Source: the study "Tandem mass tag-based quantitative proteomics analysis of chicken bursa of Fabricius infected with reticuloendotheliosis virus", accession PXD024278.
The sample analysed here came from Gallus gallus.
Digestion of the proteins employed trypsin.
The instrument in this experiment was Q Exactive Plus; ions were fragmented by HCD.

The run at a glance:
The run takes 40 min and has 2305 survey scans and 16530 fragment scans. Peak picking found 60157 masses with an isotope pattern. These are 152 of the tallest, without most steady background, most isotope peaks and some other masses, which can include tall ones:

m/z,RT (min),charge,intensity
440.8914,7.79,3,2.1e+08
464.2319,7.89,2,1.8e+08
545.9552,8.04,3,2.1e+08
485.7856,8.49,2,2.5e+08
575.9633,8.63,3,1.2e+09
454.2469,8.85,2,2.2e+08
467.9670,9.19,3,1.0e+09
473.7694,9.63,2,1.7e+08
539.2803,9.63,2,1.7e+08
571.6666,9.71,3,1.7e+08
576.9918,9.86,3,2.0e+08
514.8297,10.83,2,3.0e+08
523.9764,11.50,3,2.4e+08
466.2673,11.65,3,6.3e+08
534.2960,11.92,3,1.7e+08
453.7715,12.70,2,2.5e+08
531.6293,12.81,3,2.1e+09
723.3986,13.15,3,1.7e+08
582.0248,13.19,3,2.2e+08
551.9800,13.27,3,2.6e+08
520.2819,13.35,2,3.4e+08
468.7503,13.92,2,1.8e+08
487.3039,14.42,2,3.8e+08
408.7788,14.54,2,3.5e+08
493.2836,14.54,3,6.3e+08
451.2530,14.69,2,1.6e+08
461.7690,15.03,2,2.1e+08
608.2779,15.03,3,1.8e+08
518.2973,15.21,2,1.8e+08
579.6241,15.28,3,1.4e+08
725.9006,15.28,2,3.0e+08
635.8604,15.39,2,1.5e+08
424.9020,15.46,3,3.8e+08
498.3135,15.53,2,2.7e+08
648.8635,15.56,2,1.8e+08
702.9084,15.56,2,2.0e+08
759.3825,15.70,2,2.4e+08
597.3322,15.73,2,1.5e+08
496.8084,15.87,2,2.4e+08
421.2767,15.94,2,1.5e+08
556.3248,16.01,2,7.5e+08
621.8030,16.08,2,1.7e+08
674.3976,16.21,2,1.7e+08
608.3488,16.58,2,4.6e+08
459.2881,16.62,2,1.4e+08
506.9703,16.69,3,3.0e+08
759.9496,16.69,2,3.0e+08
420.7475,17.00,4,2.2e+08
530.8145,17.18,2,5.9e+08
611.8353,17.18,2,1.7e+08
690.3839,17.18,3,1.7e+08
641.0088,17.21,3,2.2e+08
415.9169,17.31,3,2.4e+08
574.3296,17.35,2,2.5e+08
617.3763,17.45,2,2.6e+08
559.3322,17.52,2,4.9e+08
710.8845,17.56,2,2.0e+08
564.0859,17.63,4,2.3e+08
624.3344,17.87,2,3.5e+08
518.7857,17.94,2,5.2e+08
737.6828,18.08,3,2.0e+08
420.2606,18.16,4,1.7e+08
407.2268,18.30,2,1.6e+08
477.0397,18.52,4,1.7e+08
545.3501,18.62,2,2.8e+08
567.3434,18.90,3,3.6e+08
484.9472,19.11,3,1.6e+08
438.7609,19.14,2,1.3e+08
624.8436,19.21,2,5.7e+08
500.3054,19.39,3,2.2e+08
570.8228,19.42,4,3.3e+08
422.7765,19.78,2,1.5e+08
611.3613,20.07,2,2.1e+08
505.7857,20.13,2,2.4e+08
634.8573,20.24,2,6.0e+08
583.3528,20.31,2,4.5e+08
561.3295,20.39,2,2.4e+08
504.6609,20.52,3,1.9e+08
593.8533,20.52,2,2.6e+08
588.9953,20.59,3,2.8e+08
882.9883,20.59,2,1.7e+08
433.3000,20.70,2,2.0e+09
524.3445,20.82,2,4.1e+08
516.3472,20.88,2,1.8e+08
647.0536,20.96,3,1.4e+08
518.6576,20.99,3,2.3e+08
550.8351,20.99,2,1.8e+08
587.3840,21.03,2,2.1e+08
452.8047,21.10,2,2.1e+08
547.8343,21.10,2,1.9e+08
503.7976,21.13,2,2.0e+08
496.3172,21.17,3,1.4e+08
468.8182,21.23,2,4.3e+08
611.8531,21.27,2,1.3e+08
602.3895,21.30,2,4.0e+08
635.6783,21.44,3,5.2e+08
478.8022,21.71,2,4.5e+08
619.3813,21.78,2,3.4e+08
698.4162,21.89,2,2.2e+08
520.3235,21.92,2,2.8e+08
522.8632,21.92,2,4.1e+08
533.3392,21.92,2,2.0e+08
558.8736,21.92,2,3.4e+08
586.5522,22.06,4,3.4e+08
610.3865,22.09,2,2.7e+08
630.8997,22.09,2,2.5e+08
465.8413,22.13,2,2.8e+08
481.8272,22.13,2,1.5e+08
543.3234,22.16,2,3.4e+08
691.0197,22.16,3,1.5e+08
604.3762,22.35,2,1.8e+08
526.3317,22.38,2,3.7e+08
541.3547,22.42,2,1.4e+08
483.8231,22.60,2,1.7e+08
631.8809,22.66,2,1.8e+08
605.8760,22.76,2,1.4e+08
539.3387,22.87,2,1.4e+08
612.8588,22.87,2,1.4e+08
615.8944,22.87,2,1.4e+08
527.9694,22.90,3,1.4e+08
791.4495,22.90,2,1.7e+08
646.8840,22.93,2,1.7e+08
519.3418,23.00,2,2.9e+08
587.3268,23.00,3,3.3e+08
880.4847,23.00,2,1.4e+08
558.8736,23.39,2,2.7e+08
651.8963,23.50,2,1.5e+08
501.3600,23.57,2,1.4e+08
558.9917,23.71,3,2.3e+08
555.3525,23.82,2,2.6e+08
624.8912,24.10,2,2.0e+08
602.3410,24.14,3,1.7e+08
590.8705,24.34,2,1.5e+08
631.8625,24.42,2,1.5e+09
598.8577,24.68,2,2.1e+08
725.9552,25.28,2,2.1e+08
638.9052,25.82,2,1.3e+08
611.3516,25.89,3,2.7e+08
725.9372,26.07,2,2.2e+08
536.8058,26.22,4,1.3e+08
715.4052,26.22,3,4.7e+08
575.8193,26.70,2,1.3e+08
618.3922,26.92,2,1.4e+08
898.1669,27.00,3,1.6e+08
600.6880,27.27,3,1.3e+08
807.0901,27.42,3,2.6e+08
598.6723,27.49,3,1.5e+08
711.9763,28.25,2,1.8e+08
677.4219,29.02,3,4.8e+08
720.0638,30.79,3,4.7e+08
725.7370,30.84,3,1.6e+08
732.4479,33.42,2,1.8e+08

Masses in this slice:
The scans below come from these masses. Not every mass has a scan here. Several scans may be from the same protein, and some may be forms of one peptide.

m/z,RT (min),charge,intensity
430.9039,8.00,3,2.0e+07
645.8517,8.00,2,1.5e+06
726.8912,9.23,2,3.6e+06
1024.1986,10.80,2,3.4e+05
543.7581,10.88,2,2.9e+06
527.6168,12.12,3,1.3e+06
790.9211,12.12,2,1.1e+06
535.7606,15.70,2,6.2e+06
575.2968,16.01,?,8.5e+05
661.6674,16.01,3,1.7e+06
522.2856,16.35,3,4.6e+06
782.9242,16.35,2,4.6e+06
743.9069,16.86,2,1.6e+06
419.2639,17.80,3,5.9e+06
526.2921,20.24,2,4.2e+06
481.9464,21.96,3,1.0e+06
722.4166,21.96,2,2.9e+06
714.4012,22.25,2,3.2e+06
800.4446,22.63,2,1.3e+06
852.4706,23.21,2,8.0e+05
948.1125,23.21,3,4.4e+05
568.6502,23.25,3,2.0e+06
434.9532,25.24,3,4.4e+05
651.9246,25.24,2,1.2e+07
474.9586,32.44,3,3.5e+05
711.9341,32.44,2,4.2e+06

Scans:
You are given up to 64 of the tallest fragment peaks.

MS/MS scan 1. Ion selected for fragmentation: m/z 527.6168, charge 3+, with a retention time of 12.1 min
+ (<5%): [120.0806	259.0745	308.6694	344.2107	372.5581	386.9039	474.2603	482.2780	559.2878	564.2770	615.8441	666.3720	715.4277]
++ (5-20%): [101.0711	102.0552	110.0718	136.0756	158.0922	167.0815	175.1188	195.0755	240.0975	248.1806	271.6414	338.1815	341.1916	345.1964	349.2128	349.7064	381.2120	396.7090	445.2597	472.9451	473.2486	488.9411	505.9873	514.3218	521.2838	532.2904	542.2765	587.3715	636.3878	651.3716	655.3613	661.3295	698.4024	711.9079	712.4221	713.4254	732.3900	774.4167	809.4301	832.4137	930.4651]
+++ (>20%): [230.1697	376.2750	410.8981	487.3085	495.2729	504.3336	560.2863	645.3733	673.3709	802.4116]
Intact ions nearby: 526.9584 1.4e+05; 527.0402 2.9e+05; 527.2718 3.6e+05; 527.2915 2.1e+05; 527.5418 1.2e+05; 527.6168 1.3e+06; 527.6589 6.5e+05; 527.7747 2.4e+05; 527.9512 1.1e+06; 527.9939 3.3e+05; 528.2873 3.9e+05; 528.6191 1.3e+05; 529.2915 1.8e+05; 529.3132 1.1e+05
Putative peptide: [TMT6plex]-DQSLEQM[Oxidation]QK[TMT6plex] - 0.99
From: CD72 molecule (CD72, A0A3S5ZP30)
Peak annotations: Q immonium = 101.0711; E immonium = 102.0552; whole tag = 230.1697; y6 3+ = 341.1916; b1 = 345.1964; y1 = 376.2750; a2 = 445.2597; y2-NH3 = 487.3085; y2 = 504.3336; a3 = 532.2904; b3-H2O = 542.2765; b3 = 560.2863; y3-CH4SO = 587.3715; a4 = 645.3733; y3 = 651.3716; b4-H2O = 655.3613; b4 = 673.3709; y4-CH4SO = 715.4277; a5 = 774.4167; b5 = 802.4116; b6 = 930.4651

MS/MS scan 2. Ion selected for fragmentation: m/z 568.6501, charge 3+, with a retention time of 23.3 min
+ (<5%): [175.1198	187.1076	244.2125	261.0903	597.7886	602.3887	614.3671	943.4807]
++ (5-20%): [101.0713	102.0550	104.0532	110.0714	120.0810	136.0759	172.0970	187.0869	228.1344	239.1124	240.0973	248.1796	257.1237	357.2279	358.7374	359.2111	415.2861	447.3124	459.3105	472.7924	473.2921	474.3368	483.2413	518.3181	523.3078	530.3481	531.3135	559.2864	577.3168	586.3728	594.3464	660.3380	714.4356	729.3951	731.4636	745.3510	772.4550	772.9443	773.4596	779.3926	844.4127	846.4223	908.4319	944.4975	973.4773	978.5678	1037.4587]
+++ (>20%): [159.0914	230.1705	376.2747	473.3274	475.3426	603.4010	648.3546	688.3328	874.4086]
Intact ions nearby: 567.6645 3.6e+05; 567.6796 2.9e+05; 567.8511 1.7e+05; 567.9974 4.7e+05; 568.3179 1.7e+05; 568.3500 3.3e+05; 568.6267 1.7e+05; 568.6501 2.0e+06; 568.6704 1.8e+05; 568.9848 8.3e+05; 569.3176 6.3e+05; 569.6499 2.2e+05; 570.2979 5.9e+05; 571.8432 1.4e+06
Putative peptide: [TMT6plex]-EAEEWVQQVK[TMT6plex] - 0.99
From: Src kinase-associated phosphoprotein 2 (SKAP2, A0A8V0XDG9)
Peak annotations: Q immonium = 101.0713; E immonium = 102.0550; W immonium = 159.0914; int VQ = 228.1344; whole tag = 230.1705; int QQ = 257.1237; b1 = 359.2111; y1 = 376.2747; y2 = 475.3426; b3 = 559.2864; y3-NH3 = 586.3728; y3 = 603.4010; a4 = 660.3380; b4 = 688.3328; y4-NH3 = 714.4356; y4 = 731.4636; a5 = 846.4223; b5 = 874.4086; b6 = 973.4773

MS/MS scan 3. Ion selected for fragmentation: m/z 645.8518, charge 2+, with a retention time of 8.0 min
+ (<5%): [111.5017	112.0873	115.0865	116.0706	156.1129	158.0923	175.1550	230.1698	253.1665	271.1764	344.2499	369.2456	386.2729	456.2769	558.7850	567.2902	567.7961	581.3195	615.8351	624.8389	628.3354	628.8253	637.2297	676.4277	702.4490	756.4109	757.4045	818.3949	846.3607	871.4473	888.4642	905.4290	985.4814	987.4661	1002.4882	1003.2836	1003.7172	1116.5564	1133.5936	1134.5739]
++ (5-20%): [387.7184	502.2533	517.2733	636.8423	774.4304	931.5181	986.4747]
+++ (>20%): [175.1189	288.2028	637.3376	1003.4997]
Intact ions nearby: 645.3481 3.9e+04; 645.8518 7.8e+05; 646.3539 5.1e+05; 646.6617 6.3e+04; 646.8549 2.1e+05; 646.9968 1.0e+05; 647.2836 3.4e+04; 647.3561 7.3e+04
Putative peptide: [TMT6plex]-RSVSDNDIR - 0.99
From: Transitional endoplasmic reticulum ATPase (VCP, A0A8V0YHC8)
Peak annotations: R-NH3 immonium = 112.0873; y1-NH3 = 158.0923; y1 = 175.1189; whole tag = 230.1698; y2-NH3 = 271.1764; y2 = 288.2028; b1 = 386.2729; b5 2+ = 387.7184; b2-NH3 = 456.2769; b7 2+ = 502.2533; y4 = 517.2733; prec-H2O 2+ = 636.8423; prec-NH3 2+ = 637.3376; b5-NH3 = 757.4045; b5 = 774.4304; y7 = 818.3949; b6-NH3 = 871.4473; b6 = 888.4642; y8 = 905.4290; b7-H2O = 985.4814; b7-NH3 = 986.4747; b7 = 1003.4997

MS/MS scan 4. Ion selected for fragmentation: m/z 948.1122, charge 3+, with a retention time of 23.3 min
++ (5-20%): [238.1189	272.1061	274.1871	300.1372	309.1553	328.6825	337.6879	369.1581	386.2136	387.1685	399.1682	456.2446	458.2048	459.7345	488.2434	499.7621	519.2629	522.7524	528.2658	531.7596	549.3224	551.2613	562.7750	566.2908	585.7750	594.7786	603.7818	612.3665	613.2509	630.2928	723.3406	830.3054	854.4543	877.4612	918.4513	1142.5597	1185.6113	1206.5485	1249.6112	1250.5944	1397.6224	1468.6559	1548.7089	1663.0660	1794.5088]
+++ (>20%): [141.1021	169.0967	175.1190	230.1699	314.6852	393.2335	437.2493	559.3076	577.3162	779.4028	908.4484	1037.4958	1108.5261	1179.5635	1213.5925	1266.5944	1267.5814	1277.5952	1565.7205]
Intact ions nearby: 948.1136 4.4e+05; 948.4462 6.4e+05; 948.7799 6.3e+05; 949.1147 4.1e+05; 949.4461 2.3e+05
Putative peptide: [TMT6plex]-YPSPPM[Oxidation]GSGSAPAMSAAEENVEYVR - 0.99
From: CRK like proto-oncogene, adaptor protein (CRKL, A0A8V1A7Z0)
Peak annotations: int AP-CO = 141.1021; int AP = 169.0967; y1 = 175.1190; whole tag = 230.1699; y2 = 274.1871; int PAM = 300.1372; int PAMS = 387.1685; b1 = 393.2335; int PPM[Oxidation]G = 399.1682; y3 = 437.2493; int PAMSA = 458.2048; a3 = 549.3224; b3-H2O = 559.3076; y4 = 566.2908; b3 = 577.3162; y6 = 779.4028; b6-CH4SO = 854.4543; y7 = 908.4484; b6 = 918.4513; y8 = 1037.4958; y9 = 1108.5261; b10-CH4SO = 1142.5597; y10 = 1179.5635; b10 = 1206.5485; a11 = 1249.6112; y11 = 1266.5944; b11 = 1277.5952; y12 = 1397.6224; y13 = 1468.6559; y14-NH3 = 1548.7089; y14 = 1565.7205

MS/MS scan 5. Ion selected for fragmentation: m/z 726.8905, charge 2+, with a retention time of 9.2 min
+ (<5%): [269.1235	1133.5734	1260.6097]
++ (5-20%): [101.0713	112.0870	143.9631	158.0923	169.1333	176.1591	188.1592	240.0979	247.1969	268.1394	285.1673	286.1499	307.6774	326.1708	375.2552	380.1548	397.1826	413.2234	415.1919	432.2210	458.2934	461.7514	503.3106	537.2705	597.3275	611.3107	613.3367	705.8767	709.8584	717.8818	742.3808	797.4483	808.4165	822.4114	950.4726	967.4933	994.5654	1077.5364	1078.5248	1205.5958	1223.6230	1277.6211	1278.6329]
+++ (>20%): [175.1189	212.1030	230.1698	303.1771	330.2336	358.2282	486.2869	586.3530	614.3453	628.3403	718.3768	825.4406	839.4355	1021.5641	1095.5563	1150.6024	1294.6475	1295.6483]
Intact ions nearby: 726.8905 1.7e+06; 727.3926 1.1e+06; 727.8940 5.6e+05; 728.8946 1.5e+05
Putative peptide: [TMT6plex]-QQQPNPVEQR - 0.99
From: Myotubularin (MTM1, A0A8V0YDK9)
Peak annotations: Q immonium = 101.0713; R-NH3 immonium = 112.0870; y1-NH3 = 158.0923; y1 = 175.1189; int PN = 212.1030; whole tag = 230.1698; y2-H2O = 285.1673; y2-NH3 = 286.1499; y2 = 303.1771; int PVE = 326.1708; a1 = 330.2336; b1 = 358.2282; y3-NH3 = 415.1919; y3 = 432.2210; a2 = 458.2934; b2 = 486.2869; a3 = 586.3530; y5-NH3 = 611.3107; b3 = 614.3453; y5 = 628.3403; prec-H2O 2+ = 717.8818; prec-NH3 2+ = 718.3768; y6 = 742.3808; a5 = 797.4483; b5-NH3 = 808.4165; y7-NH3 = 822.4114; b5 = 825.4406; y7 = 839.4355; y8-NH3 = 950.4726; y8 = 967.4933; b7 = 1021.5641; y9-H2O = 1077.5364; y9-NH3 = 1078.5248; y9 = 1095.5563; b8-NH3 = 1133.5734; b8 = 1150.6024

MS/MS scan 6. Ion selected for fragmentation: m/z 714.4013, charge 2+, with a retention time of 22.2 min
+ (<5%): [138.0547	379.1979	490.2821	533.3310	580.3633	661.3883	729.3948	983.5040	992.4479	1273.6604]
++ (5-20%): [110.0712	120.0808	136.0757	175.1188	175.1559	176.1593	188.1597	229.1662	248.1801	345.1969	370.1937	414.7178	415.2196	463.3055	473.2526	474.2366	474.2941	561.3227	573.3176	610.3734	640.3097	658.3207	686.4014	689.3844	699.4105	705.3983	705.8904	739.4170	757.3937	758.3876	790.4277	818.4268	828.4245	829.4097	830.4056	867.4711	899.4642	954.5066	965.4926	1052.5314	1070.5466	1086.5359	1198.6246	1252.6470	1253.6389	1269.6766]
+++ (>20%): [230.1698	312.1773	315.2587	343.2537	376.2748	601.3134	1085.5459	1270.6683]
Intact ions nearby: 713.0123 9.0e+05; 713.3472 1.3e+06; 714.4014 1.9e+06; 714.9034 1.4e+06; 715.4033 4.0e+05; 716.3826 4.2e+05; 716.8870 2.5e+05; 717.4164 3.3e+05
Putative peptide: [TMT6plex]-IMSQEFSK[TMT6plex] - 0.99
From: E3 ubiquitin-protein ligase BRE1A (RNF20, Q5ZLS3)
Peak annotations: F immonium = 120.0808; whole tag = 230.1698; a1 = 315.2587; b1 = 343.2537; y1 = 376.2748; y2 = 463.3055; b2 = 474.2941; a3 = 533.3310; b3 = 561.3227; y3 = 610.3734; a4 = 661.3883; b4 = 689.3844; prec-H2O 2+ = 705.3983; prec-NH3 2+ = 705.8904; y4 = 739.4170; a5 = 790.4277; b5 = 818.4268; y5 = 867.4711; y6 = 954.5066; b6 = 965.4926; b7 = 1052.5314; y7 = 1085.5459
Likely interfering peptide: [TMT6plex]-DEPSVAAM[Oxidation]VYPFTGDHR [z=3] - y1 = 175.1188; y2 = 312.1773; b2 = 474.2366; b4 = 658.3207; b5 = 757.3937; b6 = 828.4245; b7 = 899.4642

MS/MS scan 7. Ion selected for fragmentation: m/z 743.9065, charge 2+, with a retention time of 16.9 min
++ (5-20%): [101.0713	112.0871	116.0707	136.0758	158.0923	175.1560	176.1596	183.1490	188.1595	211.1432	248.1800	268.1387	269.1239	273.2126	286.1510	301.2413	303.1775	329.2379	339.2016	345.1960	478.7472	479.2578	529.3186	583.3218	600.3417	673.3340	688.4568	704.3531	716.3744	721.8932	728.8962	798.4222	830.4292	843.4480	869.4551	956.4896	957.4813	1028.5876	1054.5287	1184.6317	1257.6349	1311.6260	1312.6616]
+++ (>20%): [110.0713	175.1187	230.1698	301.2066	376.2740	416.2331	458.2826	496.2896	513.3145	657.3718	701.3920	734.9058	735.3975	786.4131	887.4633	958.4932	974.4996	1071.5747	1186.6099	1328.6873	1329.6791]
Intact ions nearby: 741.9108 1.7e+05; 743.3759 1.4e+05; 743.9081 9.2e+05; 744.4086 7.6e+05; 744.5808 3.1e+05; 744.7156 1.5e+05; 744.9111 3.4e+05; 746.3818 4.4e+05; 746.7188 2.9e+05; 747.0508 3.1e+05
Putative peptide: [TMT6plex]-ADLQETSPLQR - 0.99
From: Ricin B lectin domain-containing protein (LOC427400, A0A8V0YK66)
Peak annotations: Q immonium = 101.0713; R-NH3 immonium = 112.0871; y1-NH3 = 158.0923; y1 = 175.1187; int PL-CO = 183.1490; int PL = 211.1432; whole tag = 230.1698; a1 = 273.2126; y2-NH3 = 286.1510; b1 = 301.2066; y2 = 303.1775; int PLQ = 339.2016; b2 = 416.2331; y4-NH3 = 496.2896; y4 = 513.3145; b3 = 529.3186; y5-NH3 = 583.3218; y5 = 600.3417; b4 = 657.3718; y6 = 701.3920; prec-H2O 2+ = 734.9058; prec-NH3 2+ = 735.3975; b5 = 786.4131; y7 = 830.4292; b6-H2O = 869.4551; b6 = 887.4633; b7-H2O = 956.4896; b7-NH3 = 957.4813; y8 = 958.4932; b7 = 974.4996; b8-NH3 = 1054.5287; y9 = 1071.5747; b9 = 1184.6317; y10 = 1186.6099

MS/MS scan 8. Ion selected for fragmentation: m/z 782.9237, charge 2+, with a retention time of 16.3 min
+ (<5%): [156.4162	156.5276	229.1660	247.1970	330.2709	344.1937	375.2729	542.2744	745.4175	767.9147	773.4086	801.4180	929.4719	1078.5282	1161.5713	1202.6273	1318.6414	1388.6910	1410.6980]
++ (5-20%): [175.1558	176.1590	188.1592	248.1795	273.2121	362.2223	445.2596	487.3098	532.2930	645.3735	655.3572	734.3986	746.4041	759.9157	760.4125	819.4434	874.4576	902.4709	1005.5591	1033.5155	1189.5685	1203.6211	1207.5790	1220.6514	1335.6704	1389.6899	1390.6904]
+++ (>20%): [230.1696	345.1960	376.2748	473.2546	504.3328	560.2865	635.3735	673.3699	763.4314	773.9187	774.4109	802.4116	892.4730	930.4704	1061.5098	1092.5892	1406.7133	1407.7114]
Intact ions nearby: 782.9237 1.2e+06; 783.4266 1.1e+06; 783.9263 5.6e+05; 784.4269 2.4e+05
Relative to scan 1, the neutral mass is about 16.00 Da lighter. Shared peaks include scan 1's b1, b3, b4, b5, b6, y1 and y2. Moved by the same mass: scan 1's y3 to 635.3735.
Putative peptide: [TMT6plex]-DQSLEQMQK[TMT6plex] - 0.99
From: CD72 molecule (CD72, A0A3S5ZP30)
Peak annotations: whole tag = 230.1696; b1 = 345.1960; y1 = 376.2748; a2 = 445.2596; b2 = 473.2546; y2-NH3 = 487.3098; y2 = 504.3328; a3 = 532.2930; b3-H2O = 542.2744; b3 = 560.2865; y3 = 635.3735; a4 = 645.3735; b4-H2O = 655.3572; b4 = 673.3699; y4-H2O = 745.4175; y4-NH3 = 746.4041; y4 = 763.4314; prec-H2O 2+ = 773.9187; prec-NH3 2+ = 774.4109; b5 = 802.4116; y5-H2O = 874.4576; y5 = 892.4730; a6 = 902.4709; b6 = 930.4704; y6 = 1005.5591; a7 = 1033.5155; b7 = 1061.5098; y7 = 1092.5892; a8 = 1161.5713; b8 = 1189.5685; y8-H2O = 1202.6273; y8-NH3 = 1203.6211; y8 = 1220.6514

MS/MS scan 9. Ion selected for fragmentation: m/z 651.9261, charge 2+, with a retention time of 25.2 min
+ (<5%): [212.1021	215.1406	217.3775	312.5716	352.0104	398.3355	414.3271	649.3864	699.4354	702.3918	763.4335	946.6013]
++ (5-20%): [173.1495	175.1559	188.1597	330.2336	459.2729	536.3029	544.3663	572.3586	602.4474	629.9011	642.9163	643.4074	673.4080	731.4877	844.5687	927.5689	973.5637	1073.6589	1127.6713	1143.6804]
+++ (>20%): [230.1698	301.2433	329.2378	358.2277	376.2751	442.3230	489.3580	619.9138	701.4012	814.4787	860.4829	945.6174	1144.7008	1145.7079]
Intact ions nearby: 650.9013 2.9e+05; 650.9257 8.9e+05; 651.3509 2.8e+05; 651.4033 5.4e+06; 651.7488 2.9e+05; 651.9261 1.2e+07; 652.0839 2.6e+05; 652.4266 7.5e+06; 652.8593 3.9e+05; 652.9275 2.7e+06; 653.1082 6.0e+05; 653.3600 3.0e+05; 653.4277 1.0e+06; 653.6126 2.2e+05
Putative peptide: [TMT6plex]-QTLEILK[TMT6plex] - 0.99
From: Prefoldin subunit 3 (PICALML, A0A8V0YTK5)
Peak annotations: int TL = 215.1406; whole tag = 230.1698; a1 = 330.2336; b1 = 358.2277; y1 = 376.2751; b2 = 459.2729; y2 = 489.3580; a3 = 544.3663; b3 = 572.3586; y3 = 602.4474; prec-H2O 2+ = 642.9163; prec-NH3 2+ = 643.4074; a4 = 673.4080; b4 = 701.4012; y4 = 731.4877; b5 = 814.4787; y5 = 844.5687; b6 = 927.5689; y6 = 945.6174
Likely interfering peptide: [TMT6plex]-VLPNLC[Carbamidomethyl]K[TMT6plex] [z=2] - b2 = 442.3230; y2 = 536.3029; y3 = 649.3864; y4 = 763.4335; y5 = 860.4829; y6 = 973.5637

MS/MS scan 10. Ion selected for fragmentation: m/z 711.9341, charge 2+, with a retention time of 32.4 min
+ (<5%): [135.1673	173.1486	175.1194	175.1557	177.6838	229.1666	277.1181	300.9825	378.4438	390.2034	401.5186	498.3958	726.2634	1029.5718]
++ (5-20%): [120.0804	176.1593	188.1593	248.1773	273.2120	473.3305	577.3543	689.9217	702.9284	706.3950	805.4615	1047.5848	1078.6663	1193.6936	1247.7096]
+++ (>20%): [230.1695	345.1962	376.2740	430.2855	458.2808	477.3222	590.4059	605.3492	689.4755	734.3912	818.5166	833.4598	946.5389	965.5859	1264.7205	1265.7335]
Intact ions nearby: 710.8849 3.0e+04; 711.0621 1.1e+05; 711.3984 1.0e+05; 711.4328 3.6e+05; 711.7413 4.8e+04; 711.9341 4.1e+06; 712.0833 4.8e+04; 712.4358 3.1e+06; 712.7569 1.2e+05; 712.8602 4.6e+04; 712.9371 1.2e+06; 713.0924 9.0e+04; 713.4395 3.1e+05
Putative peptide: [TMT6plex]-DIFEVLTK[TMT6plex] - 0.99
From: Myotubularin (MTM1, A0A8V0YDK9)
Peak annotations: F immonium = 120.0804; whole tag = 230.1695; int FE = 277.1181; b1 = 345.1962; y1 = 376.2740; int IFE = 390.2034; a2 = 430.2855; b2 = 458.2808; y2 = 477.3222; a3 = 577.3543; y3 = 590.4059; b3 = 605.3492; y4 = 689.4755; prec-H2O 2+ = 702.9284; a4 = 706.3950; b4 = 734.3912; a5 = 805.4615; y5 = 818.5166; b5 = 833.4598; b6 = 946.5389; y6 = 965.5859; b7-H2O = 1029.5718; b7 = 1047.5848; y7 = 1078.6663

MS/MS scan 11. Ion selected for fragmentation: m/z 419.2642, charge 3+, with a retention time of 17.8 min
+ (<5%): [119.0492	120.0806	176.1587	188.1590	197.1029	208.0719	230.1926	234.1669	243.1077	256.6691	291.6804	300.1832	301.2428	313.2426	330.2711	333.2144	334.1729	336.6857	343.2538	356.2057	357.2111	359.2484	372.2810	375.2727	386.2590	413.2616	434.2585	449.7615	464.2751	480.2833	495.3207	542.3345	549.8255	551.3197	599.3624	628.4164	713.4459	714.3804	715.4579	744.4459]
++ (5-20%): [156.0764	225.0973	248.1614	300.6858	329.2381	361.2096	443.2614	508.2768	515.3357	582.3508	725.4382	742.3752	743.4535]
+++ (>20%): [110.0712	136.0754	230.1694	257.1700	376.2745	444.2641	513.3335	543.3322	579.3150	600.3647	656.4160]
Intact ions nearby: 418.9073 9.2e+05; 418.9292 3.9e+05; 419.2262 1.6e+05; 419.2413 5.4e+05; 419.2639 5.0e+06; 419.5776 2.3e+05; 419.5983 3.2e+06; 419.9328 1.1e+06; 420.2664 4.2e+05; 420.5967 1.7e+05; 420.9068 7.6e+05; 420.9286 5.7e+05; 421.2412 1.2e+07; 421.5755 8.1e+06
Putative peptide: [TMT6plex]-VDVLSHK[TMT6plex] - 0.99
From: E3 ubiquitin-protein ligase BRE1A (RNF20, Q5ZLS3)
Peak annotations: H immonium = 110.0712; int SH-CO = 197.1029; int SH = 225.0973; whole tag = 230.1694; y2 2+ = 257.1700; y3-H2O 2+ = 291.6804; y3 2+ = 300.6858; a1 = 301.2428; b1 = 329.2381; y1-NH3 = 359.2484; y1 = 376.2745; prec-H2O 3+ = 413.2616; b2 = 444.2641; y6 2+ = 464.2751; y2-H2O = 495.3207; y2 = 513.3335; a3 = 515.3357; b3 = 543.3322; y3-H2O = 582.3508; y3 = 600.3647; a4 = 628.4164; b4 = 656.4160; y4 = 713.4459; a5 = 715.4579; b5-H2O = 725.4382; b5 = 743.4535

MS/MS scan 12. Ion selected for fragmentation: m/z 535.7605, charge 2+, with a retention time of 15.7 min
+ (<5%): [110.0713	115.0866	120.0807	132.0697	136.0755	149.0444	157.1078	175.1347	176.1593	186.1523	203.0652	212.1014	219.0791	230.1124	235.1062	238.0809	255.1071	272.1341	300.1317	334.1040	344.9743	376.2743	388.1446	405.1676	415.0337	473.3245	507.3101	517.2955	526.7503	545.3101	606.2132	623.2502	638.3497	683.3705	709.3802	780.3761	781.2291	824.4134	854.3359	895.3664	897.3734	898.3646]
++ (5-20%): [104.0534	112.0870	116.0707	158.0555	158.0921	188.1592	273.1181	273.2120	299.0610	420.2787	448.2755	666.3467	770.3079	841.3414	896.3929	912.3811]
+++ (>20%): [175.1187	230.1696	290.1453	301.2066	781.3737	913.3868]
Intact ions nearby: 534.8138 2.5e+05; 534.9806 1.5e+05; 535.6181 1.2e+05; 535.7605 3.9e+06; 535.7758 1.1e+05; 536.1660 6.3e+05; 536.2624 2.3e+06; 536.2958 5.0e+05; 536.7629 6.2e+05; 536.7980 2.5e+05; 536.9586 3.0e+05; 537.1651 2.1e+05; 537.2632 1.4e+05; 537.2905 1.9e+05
Putative peptide: [TMT6plex]-AFSMDDR - 0.98
From: Toll-interacting protein (TOLLIP, Q5ZK05)
Peak annotations: M immonium = 104.0534; R-NH3 immonium = 112.0870; F immonium = 120.0807; y1-H2O = 157.1078; y1-NH3 = 158.0921; y1 = 175.1187; int SM = 219.0791; whole tag = 230.1696; int FS = 235.1062; y2-H2O = 272.1341; y2-NH3 = 273.1181; a1 = 273.2120; y2 = 290.1453; b1 = 301.2066; int SMD = 334.1040; y3-NH3 = 388.1446; y3 = 405.1676; a2 = 420.2787; b2 = 448.2755; a3 = 507.3101; b3-H2O = 517.2955; prec-H2O 2+ = 526.7503; y5-NH3 = 606.2132; y5 = 623.2502; a4 = 638.3497; b4 = 666.3467; y6 = 770.3079; b5 = 781.3737; b6 = 896.3929

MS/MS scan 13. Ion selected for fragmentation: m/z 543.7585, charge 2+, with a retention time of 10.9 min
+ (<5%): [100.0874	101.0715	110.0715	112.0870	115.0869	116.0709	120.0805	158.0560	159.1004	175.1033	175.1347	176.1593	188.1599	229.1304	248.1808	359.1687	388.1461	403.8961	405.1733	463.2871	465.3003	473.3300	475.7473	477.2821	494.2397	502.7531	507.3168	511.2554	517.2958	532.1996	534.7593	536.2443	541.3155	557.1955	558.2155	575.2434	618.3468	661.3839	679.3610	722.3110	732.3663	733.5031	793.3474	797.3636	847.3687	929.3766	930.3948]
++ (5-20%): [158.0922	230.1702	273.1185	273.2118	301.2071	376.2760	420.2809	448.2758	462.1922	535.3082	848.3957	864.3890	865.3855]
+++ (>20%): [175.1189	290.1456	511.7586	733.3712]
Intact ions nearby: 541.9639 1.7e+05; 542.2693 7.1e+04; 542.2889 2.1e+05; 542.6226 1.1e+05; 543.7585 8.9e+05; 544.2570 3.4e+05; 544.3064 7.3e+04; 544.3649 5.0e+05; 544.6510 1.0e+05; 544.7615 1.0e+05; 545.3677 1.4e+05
Compared with scan 12, this peptide measures about 16.00 Da heavier. Shared peaks include that scan's b1, b2, y1, y2 and y3. Moved by the same mass: scan 12's b5 to 797.3636.
Putative peptide: [TMT6plex]-AFSM[Oxidation]DDR - 0.99
From: Toll-interacting protein (TOLLIP, Q5ZK05)
Peak annotations: R-NH3 immonium = 112.0870; F immonium = 120.0805; y1-NH3 = 158.0922; y1 = 175.1189; whole tag = 230.1702; y2-NH3 = 273.1185; a1 = 273.2118; y2 = 290.1456; b1 = 301.2071; y3-NH3 = 388.1461; y3 = 405.1733; a2 = 420.2809; b2 = 448.2758; a3 = 507.3168; prec-CH4SO 2+ = 511.7586; b3-H2O = 517.2958; b3 = 535.3082; y5-CH4SO = 575.2434; b4-CH4SO = 618.3468; y6-CH4SO = 722.3110; b5-CH4SO = 733.3712; b5 = 797.3636; b6-CH4SO = 848.3957

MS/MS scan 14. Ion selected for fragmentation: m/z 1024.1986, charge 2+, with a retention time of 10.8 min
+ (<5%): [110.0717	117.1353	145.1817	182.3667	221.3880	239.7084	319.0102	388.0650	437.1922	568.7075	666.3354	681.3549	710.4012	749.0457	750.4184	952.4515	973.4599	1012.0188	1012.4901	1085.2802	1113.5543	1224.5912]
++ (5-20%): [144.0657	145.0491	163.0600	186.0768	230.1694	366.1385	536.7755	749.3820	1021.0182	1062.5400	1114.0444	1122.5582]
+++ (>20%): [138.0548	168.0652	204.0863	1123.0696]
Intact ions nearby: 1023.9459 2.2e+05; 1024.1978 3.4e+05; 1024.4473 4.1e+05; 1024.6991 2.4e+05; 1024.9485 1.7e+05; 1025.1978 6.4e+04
Putative peptide: no reliable match

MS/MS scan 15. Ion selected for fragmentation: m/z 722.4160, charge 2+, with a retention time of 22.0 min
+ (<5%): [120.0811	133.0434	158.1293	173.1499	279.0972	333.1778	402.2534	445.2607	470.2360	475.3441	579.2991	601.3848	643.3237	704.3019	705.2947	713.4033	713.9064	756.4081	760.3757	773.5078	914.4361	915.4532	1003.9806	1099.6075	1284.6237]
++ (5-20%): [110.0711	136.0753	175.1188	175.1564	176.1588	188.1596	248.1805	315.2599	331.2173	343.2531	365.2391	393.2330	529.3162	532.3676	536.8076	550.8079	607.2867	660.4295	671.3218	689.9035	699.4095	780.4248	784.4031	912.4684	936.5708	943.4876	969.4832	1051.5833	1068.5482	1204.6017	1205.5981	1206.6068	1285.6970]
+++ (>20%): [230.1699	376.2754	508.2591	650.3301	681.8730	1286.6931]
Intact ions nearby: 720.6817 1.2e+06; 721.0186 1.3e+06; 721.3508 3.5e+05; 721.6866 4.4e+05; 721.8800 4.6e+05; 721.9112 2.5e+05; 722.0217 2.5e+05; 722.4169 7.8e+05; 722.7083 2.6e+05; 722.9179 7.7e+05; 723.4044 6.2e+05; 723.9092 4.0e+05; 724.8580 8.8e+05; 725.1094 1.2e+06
Putative peptide: [TMT6plex]-YN[Deamidated]YIQGVK[TMT6plex] - 0.99
From: Cytosolic non-specific dipeptidase (RCJMB04_4l9, Q5ZLV5)
Peak annotations: Y immonium = 136.0753; whole tag = 230.1699; a1 = 365.2391; y1 = 376.2754; b1 = 393.2330; y2 = 475.3441; b2 = 508.2591; y3 = 532.3676; a3 = 643.3237; y4 = 660.4295; b3 = 671.3218; prec-H2O 2+ = 713.4033; prec-NH3 2+ = 713.9064; a4 = 756.4081; y5 = 773.5078; b4 = 784.4031; b5 = 912.4684; y6 = 936.5708; b6 = 969.4832; y7 = 1051.5833; b7 = 1068.5482

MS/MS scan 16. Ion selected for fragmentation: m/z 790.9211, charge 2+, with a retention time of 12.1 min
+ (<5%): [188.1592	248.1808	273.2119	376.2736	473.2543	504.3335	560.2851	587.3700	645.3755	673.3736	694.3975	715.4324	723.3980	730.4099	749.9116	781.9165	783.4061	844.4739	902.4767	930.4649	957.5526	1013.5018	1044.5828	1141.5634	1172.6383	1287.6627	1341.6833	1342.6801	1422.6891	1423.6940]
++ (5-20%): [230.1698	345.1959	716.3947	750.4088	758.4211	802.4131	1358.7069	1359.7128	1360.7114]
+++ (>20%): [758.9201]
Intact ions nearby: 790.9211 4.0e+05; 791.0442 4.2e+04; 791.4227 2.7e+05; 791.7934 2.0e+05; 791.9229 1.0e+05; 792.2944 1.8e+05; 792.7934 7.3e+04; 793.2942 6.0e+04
The same neutral mass as scan 1, in a different charge state and at about the same time. The peaks in common include that scan's b1, b3, b4, b5, b6, y1 and y2.
Putative peptide: [TMT6plex]-DQSLEQM[Oxidation]QK[TMT6plex] - 0.90
From: CD72 molecule (CD72, A0A3S5ZP30)
Peak annotations: whole tag = 230.1698; b1 = 345.1959; y1 = 376.2736; b2 = 473.2543; y2 = 504.3335; b3 = 560.2851; y3-CH4SO = 587.3700; a4 = 645.3755; b4 = 673.3736; y4-CH4SO = 715.4324; prec-CH4SO 2+ = 758.9201; prec-H2O 2+ = 781.9165; b5 = 802.4131; y5-CH4SO = 844.4739; a6 = 902.4767; b6 = 930.4649; y6-CH4SO = 957.5526; b7-CH4SO = 1013.5018; y7-CH4SO = 1044.5828; b8-CH4SO = 1141.5634; y8-CH4SO = 1172.6383

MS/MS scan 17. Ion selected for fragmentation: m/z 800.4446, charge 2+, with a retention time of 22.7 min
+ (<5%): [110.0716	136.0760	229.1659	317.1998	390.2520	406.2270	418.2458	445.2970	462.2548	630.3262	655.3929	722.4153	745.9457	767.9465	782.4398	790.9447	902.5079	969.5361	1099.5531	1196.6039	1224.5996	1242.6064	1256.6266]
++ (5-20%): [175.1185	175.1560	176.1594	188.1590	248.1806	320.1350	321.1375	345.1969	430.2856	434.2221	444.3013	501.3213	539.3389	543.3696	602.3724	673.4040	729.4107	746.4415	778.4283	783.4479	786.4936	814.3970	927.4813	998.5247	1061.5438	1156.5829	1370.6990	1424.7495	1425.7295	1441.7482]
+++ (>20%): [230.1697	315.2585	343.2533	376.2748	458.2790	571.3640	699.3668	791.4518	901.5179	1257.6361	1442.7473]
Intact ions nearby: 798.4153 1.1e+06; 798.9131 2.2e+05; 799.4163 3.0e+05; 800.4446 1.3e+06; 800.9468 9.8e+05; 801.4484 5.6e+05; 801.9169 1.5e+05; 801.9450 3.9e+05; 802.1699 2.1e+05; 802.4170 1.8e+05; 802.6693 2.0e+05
Putative peptide: [TMT6plex]-LTGTAIDC[Carbamidomethyl]YK[TMT6plex] - 0.99
From: Pre-mRNA-splicing factor 38A (PRPF38A, E1C6A8)
Peak annotations: Y immonium = 136.0760; whole tag = 230.1697; a1 = 315.2585; b1 = 343.2533; y1 = 376.2748; b2 = 444.3013; b3 = 501.3213; y2 = 539.3389; b4 = 602.3724; b5-H2O = 655.3929; b5 = 673.4040; y3 = 699.3668; b6 = 786.4936; y4 = 814.3970; b7 = 901.5179; y5 = 927.4813; y6 = 998.5247; b8 = 1061.5438; y7 = 1099.5531; y8 = 1156.5829; b9 = 1224.5996; y9 = 1257.6361

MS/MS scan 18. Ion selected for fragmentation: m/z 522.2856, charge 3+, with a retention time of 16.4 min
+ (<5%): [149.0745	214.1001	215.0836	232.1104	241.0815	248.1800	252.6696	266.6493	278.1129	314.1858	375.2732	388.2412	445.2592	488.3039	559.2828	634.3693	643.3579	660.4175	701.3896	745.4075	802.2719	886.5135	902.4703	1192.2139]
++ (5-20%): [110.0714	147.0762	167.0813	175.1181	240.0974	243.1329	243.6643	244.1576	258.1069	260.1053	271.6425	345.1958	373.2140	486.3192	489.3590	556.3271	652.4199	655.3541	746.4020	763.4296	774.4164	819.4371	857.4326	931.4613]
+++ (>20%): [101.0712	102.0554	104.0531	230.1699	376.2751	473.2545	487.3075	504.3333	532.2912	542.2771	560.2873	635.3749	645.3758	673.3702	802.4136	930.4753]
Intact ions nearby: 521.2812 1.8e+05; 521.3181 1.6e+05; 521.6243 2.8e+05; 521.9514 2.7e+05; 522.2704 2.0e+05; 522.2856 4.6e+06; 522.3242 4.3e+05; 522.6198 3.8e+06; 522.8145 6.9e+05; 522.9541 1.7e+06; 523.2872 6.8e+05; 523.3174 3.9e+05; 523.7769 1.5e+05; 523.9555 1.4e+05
Same neutral mass as scan 8, at another charge and at about the same time. The peaks in common include scan 8's b3, b4, b5, b6, y1, y2, y3 and y4.
Putative peptide: [TMT6plex]-DQSLEQMQK[TMT6plex] - 0.99
From: CD72 molecule (CD72, A0A3S5ZP30)
Peak annotations: Q immonium = 101.0712; E immonium = 102.0554; M immonium = 104.0531; whole tag = 230.1699; int QM-CO = 232.1104; int EQ-H2O = 240.0974; int LE = 243.1329; y2-NH3 2+ = 244.1576; y2 2+ = 252.6696; int EQ = 258.1069; int QM = 260.1053; b1 = 345.1958; y1 = 376.2751; a2 = 445.2592; b2 = 473.2545; y2-H2O = 486.3192; y2-NH3 = 487.3075; y2 = 504.3333; a3 = 532.2912; b3-H2O = 542.2771; b3 = 560.2873; y3 = 635.3749; a4 = 645.3758; b4-H2O = 655.3541; b4 = 673.3702; y4-NH3 = 746.4020; y4 = 763.4296; a5 = 774.4164; b5 = 802.4136; a6 = 902.4703; b6 = 930.4753

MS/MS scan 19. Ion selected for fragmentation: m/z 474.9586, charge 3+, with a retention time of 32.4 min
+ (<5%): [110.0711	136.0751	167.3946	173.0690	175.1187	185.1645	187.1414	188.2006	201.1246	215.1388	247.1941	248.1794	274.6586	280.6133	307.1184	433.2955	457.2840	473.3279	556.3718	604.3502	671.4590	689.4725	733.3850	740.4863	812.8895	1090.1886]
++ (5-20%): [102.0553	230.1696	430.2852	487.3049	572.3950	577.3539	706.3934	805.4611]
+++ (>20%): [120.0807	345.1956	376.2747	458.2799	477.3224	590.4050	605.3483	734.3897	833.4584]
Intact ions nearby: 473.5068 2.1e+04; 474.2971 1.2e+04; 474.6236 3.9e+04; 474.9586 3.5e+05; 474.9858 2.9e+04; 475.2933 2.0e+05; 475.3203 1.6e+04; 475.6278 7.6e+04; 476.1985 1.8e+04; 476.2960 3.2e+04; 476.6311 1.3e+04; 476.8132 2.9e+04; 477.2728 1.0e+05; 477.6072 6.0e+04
Same neutral mass as scan 10, in a different charge state and at about the same time. Recurring here: that scan's b2, b3, b4, b5, y1, y2, y3 and y4.
Putative peptide: [TMT6plex]-DIFEVLTK[TMT6plex] - 0.99
From: Myotubularin (MTM1, A0A8V0YDK9)
Peak annotations: E immonium = 102.0553; F immonium = 120.0807; int LT = 215.1388; whole tag = 230.1696; b1 = 345.1956; y1 = 376.2747; a2 = 430.2852; b2 = 458.2799; y2 = 477.3224; y3-H2O = 572.3950; a3 = 577.3539; y3 = 590.4050; b3 = 605.3483; y4-H2O = 671.4590; y4 = 689.4725; a4 = 706.3934; b4 = 734.3897; a5 = 805.4611; b5 = 833.4584

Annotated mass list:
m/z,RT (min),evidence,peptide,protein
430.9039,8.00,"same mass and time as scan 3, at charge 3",[TMT6plex]-RSVSDNDIR,VCP
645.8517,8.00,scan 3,[TMT6plex]-RSVSDNDIR,VCP
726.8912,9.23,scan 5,[TMT6plex]-QQQPNPVEQR,MTM1
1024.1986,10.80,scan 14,unknown,-
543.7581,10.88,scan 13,[TMT6plex]-AFSM[Oxidation]DDR,TOLLIP
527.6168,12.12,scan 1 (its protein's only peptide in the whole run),[TMT6plex]-DQSLEQM[Oxidation]QK[TMT6plex],CD72 (rests on one peptide)
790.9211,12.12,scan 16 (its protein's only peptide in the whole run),[TMT6plex]-DQSLEQM[Oxidation]QK[TMT6plex],CD72 (rests on one peptide)
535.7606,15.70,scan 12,[TMT6plex]-AFSMDDR,TOLLIP
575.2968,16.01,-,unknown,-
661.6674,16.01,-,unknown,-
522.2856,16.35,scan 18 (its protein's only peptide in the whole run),[TMT6plex]-DQSLEQMQK[TMT6plex],CD72 (rests on one peptide)
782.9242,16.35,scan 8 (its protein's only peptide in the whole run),[TMT6plex]-DQSLEQMQK[TMT6plex],CD72 (rests on one peptide)
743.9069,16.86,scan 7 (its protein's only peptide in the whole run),[TMT6plex]-ADLQETSPLQR,Ricin B lectin domain-containing protein (A0A8V0YK66) (rests on one peptide)
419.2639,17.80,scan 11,[TMT6plex]-VDVLSHK[TMT6plex],RNF20
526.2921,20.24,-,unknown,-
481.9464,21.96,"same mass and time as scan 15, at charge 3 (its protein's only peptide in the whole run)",[TMT6plex]-YN[Deamidated]YIQGVK[TMT6plex],Cytosolic non-specific dipeptidase (Q5ZLV5) (rests on one peptide)
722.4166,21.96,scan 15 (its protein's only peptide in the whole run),[TMT6plex]-YN[Deamidated]YIQGVK[TMT6plex],Cytosolic non-specific dipeptidase (Q5ZLV5) (rests on one peptide)
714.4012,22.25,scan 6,[TMT6plex]-IMSQEFSK[TMT6plex],RNF20
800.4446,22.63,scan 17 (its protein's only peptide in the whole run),[TMT6plex]-LTGTAIDC[Carbamidomethyl]YK[TMT6plex],PRPF38A (rests on one peptide)
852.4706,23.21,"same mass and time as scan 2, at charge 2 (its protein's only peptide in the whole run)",[TMT6plex]-EAEEWVQQVK[TMT6plex],SKAP2 (rests on one peptide)
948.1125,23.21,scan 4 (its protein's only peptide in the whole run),[TMT6plex]-YPSPPM[Oxidation]GSGSAPAMSAAEENVEYVR,CRKL (rests on one peptide)
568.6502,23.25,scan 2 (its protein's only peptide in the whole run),[TMT6plex]-EAEEWVQQVK[TMT6plex],SKAP2 (rests on one peptide)
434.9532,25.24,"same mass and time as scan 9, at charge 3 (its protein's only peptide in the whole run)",[TMT6plex]-QTLEILK[TMT6plex],PICALML (rests on one peptide)
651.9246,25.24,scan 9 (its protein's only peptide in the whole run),[TMT6plex]-QTLEILK[TMT6plex],PICALML (rests on one peptide)
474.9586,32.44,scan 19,[TMT6plex]-DIFEVLTK[TMT6plex],MTM1
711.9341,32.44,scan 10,[TMT6plex]-DIFEVLTK[TMT6plex],MTM1

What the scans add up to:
- Scans 5, 10 and 19: 2 peptides of Myotubularin (MTM1, A0A8V0YDK9). These scans cover residues 144-151 and 559-568 of its 615 residues.
- Scans 6 and 11: 2 peptides of E3 ubiquitin-protein ligase BRE1A (RNF20, Q5ZLS3). These scans cover residues 199-205 and 245-252 of its 984 residues.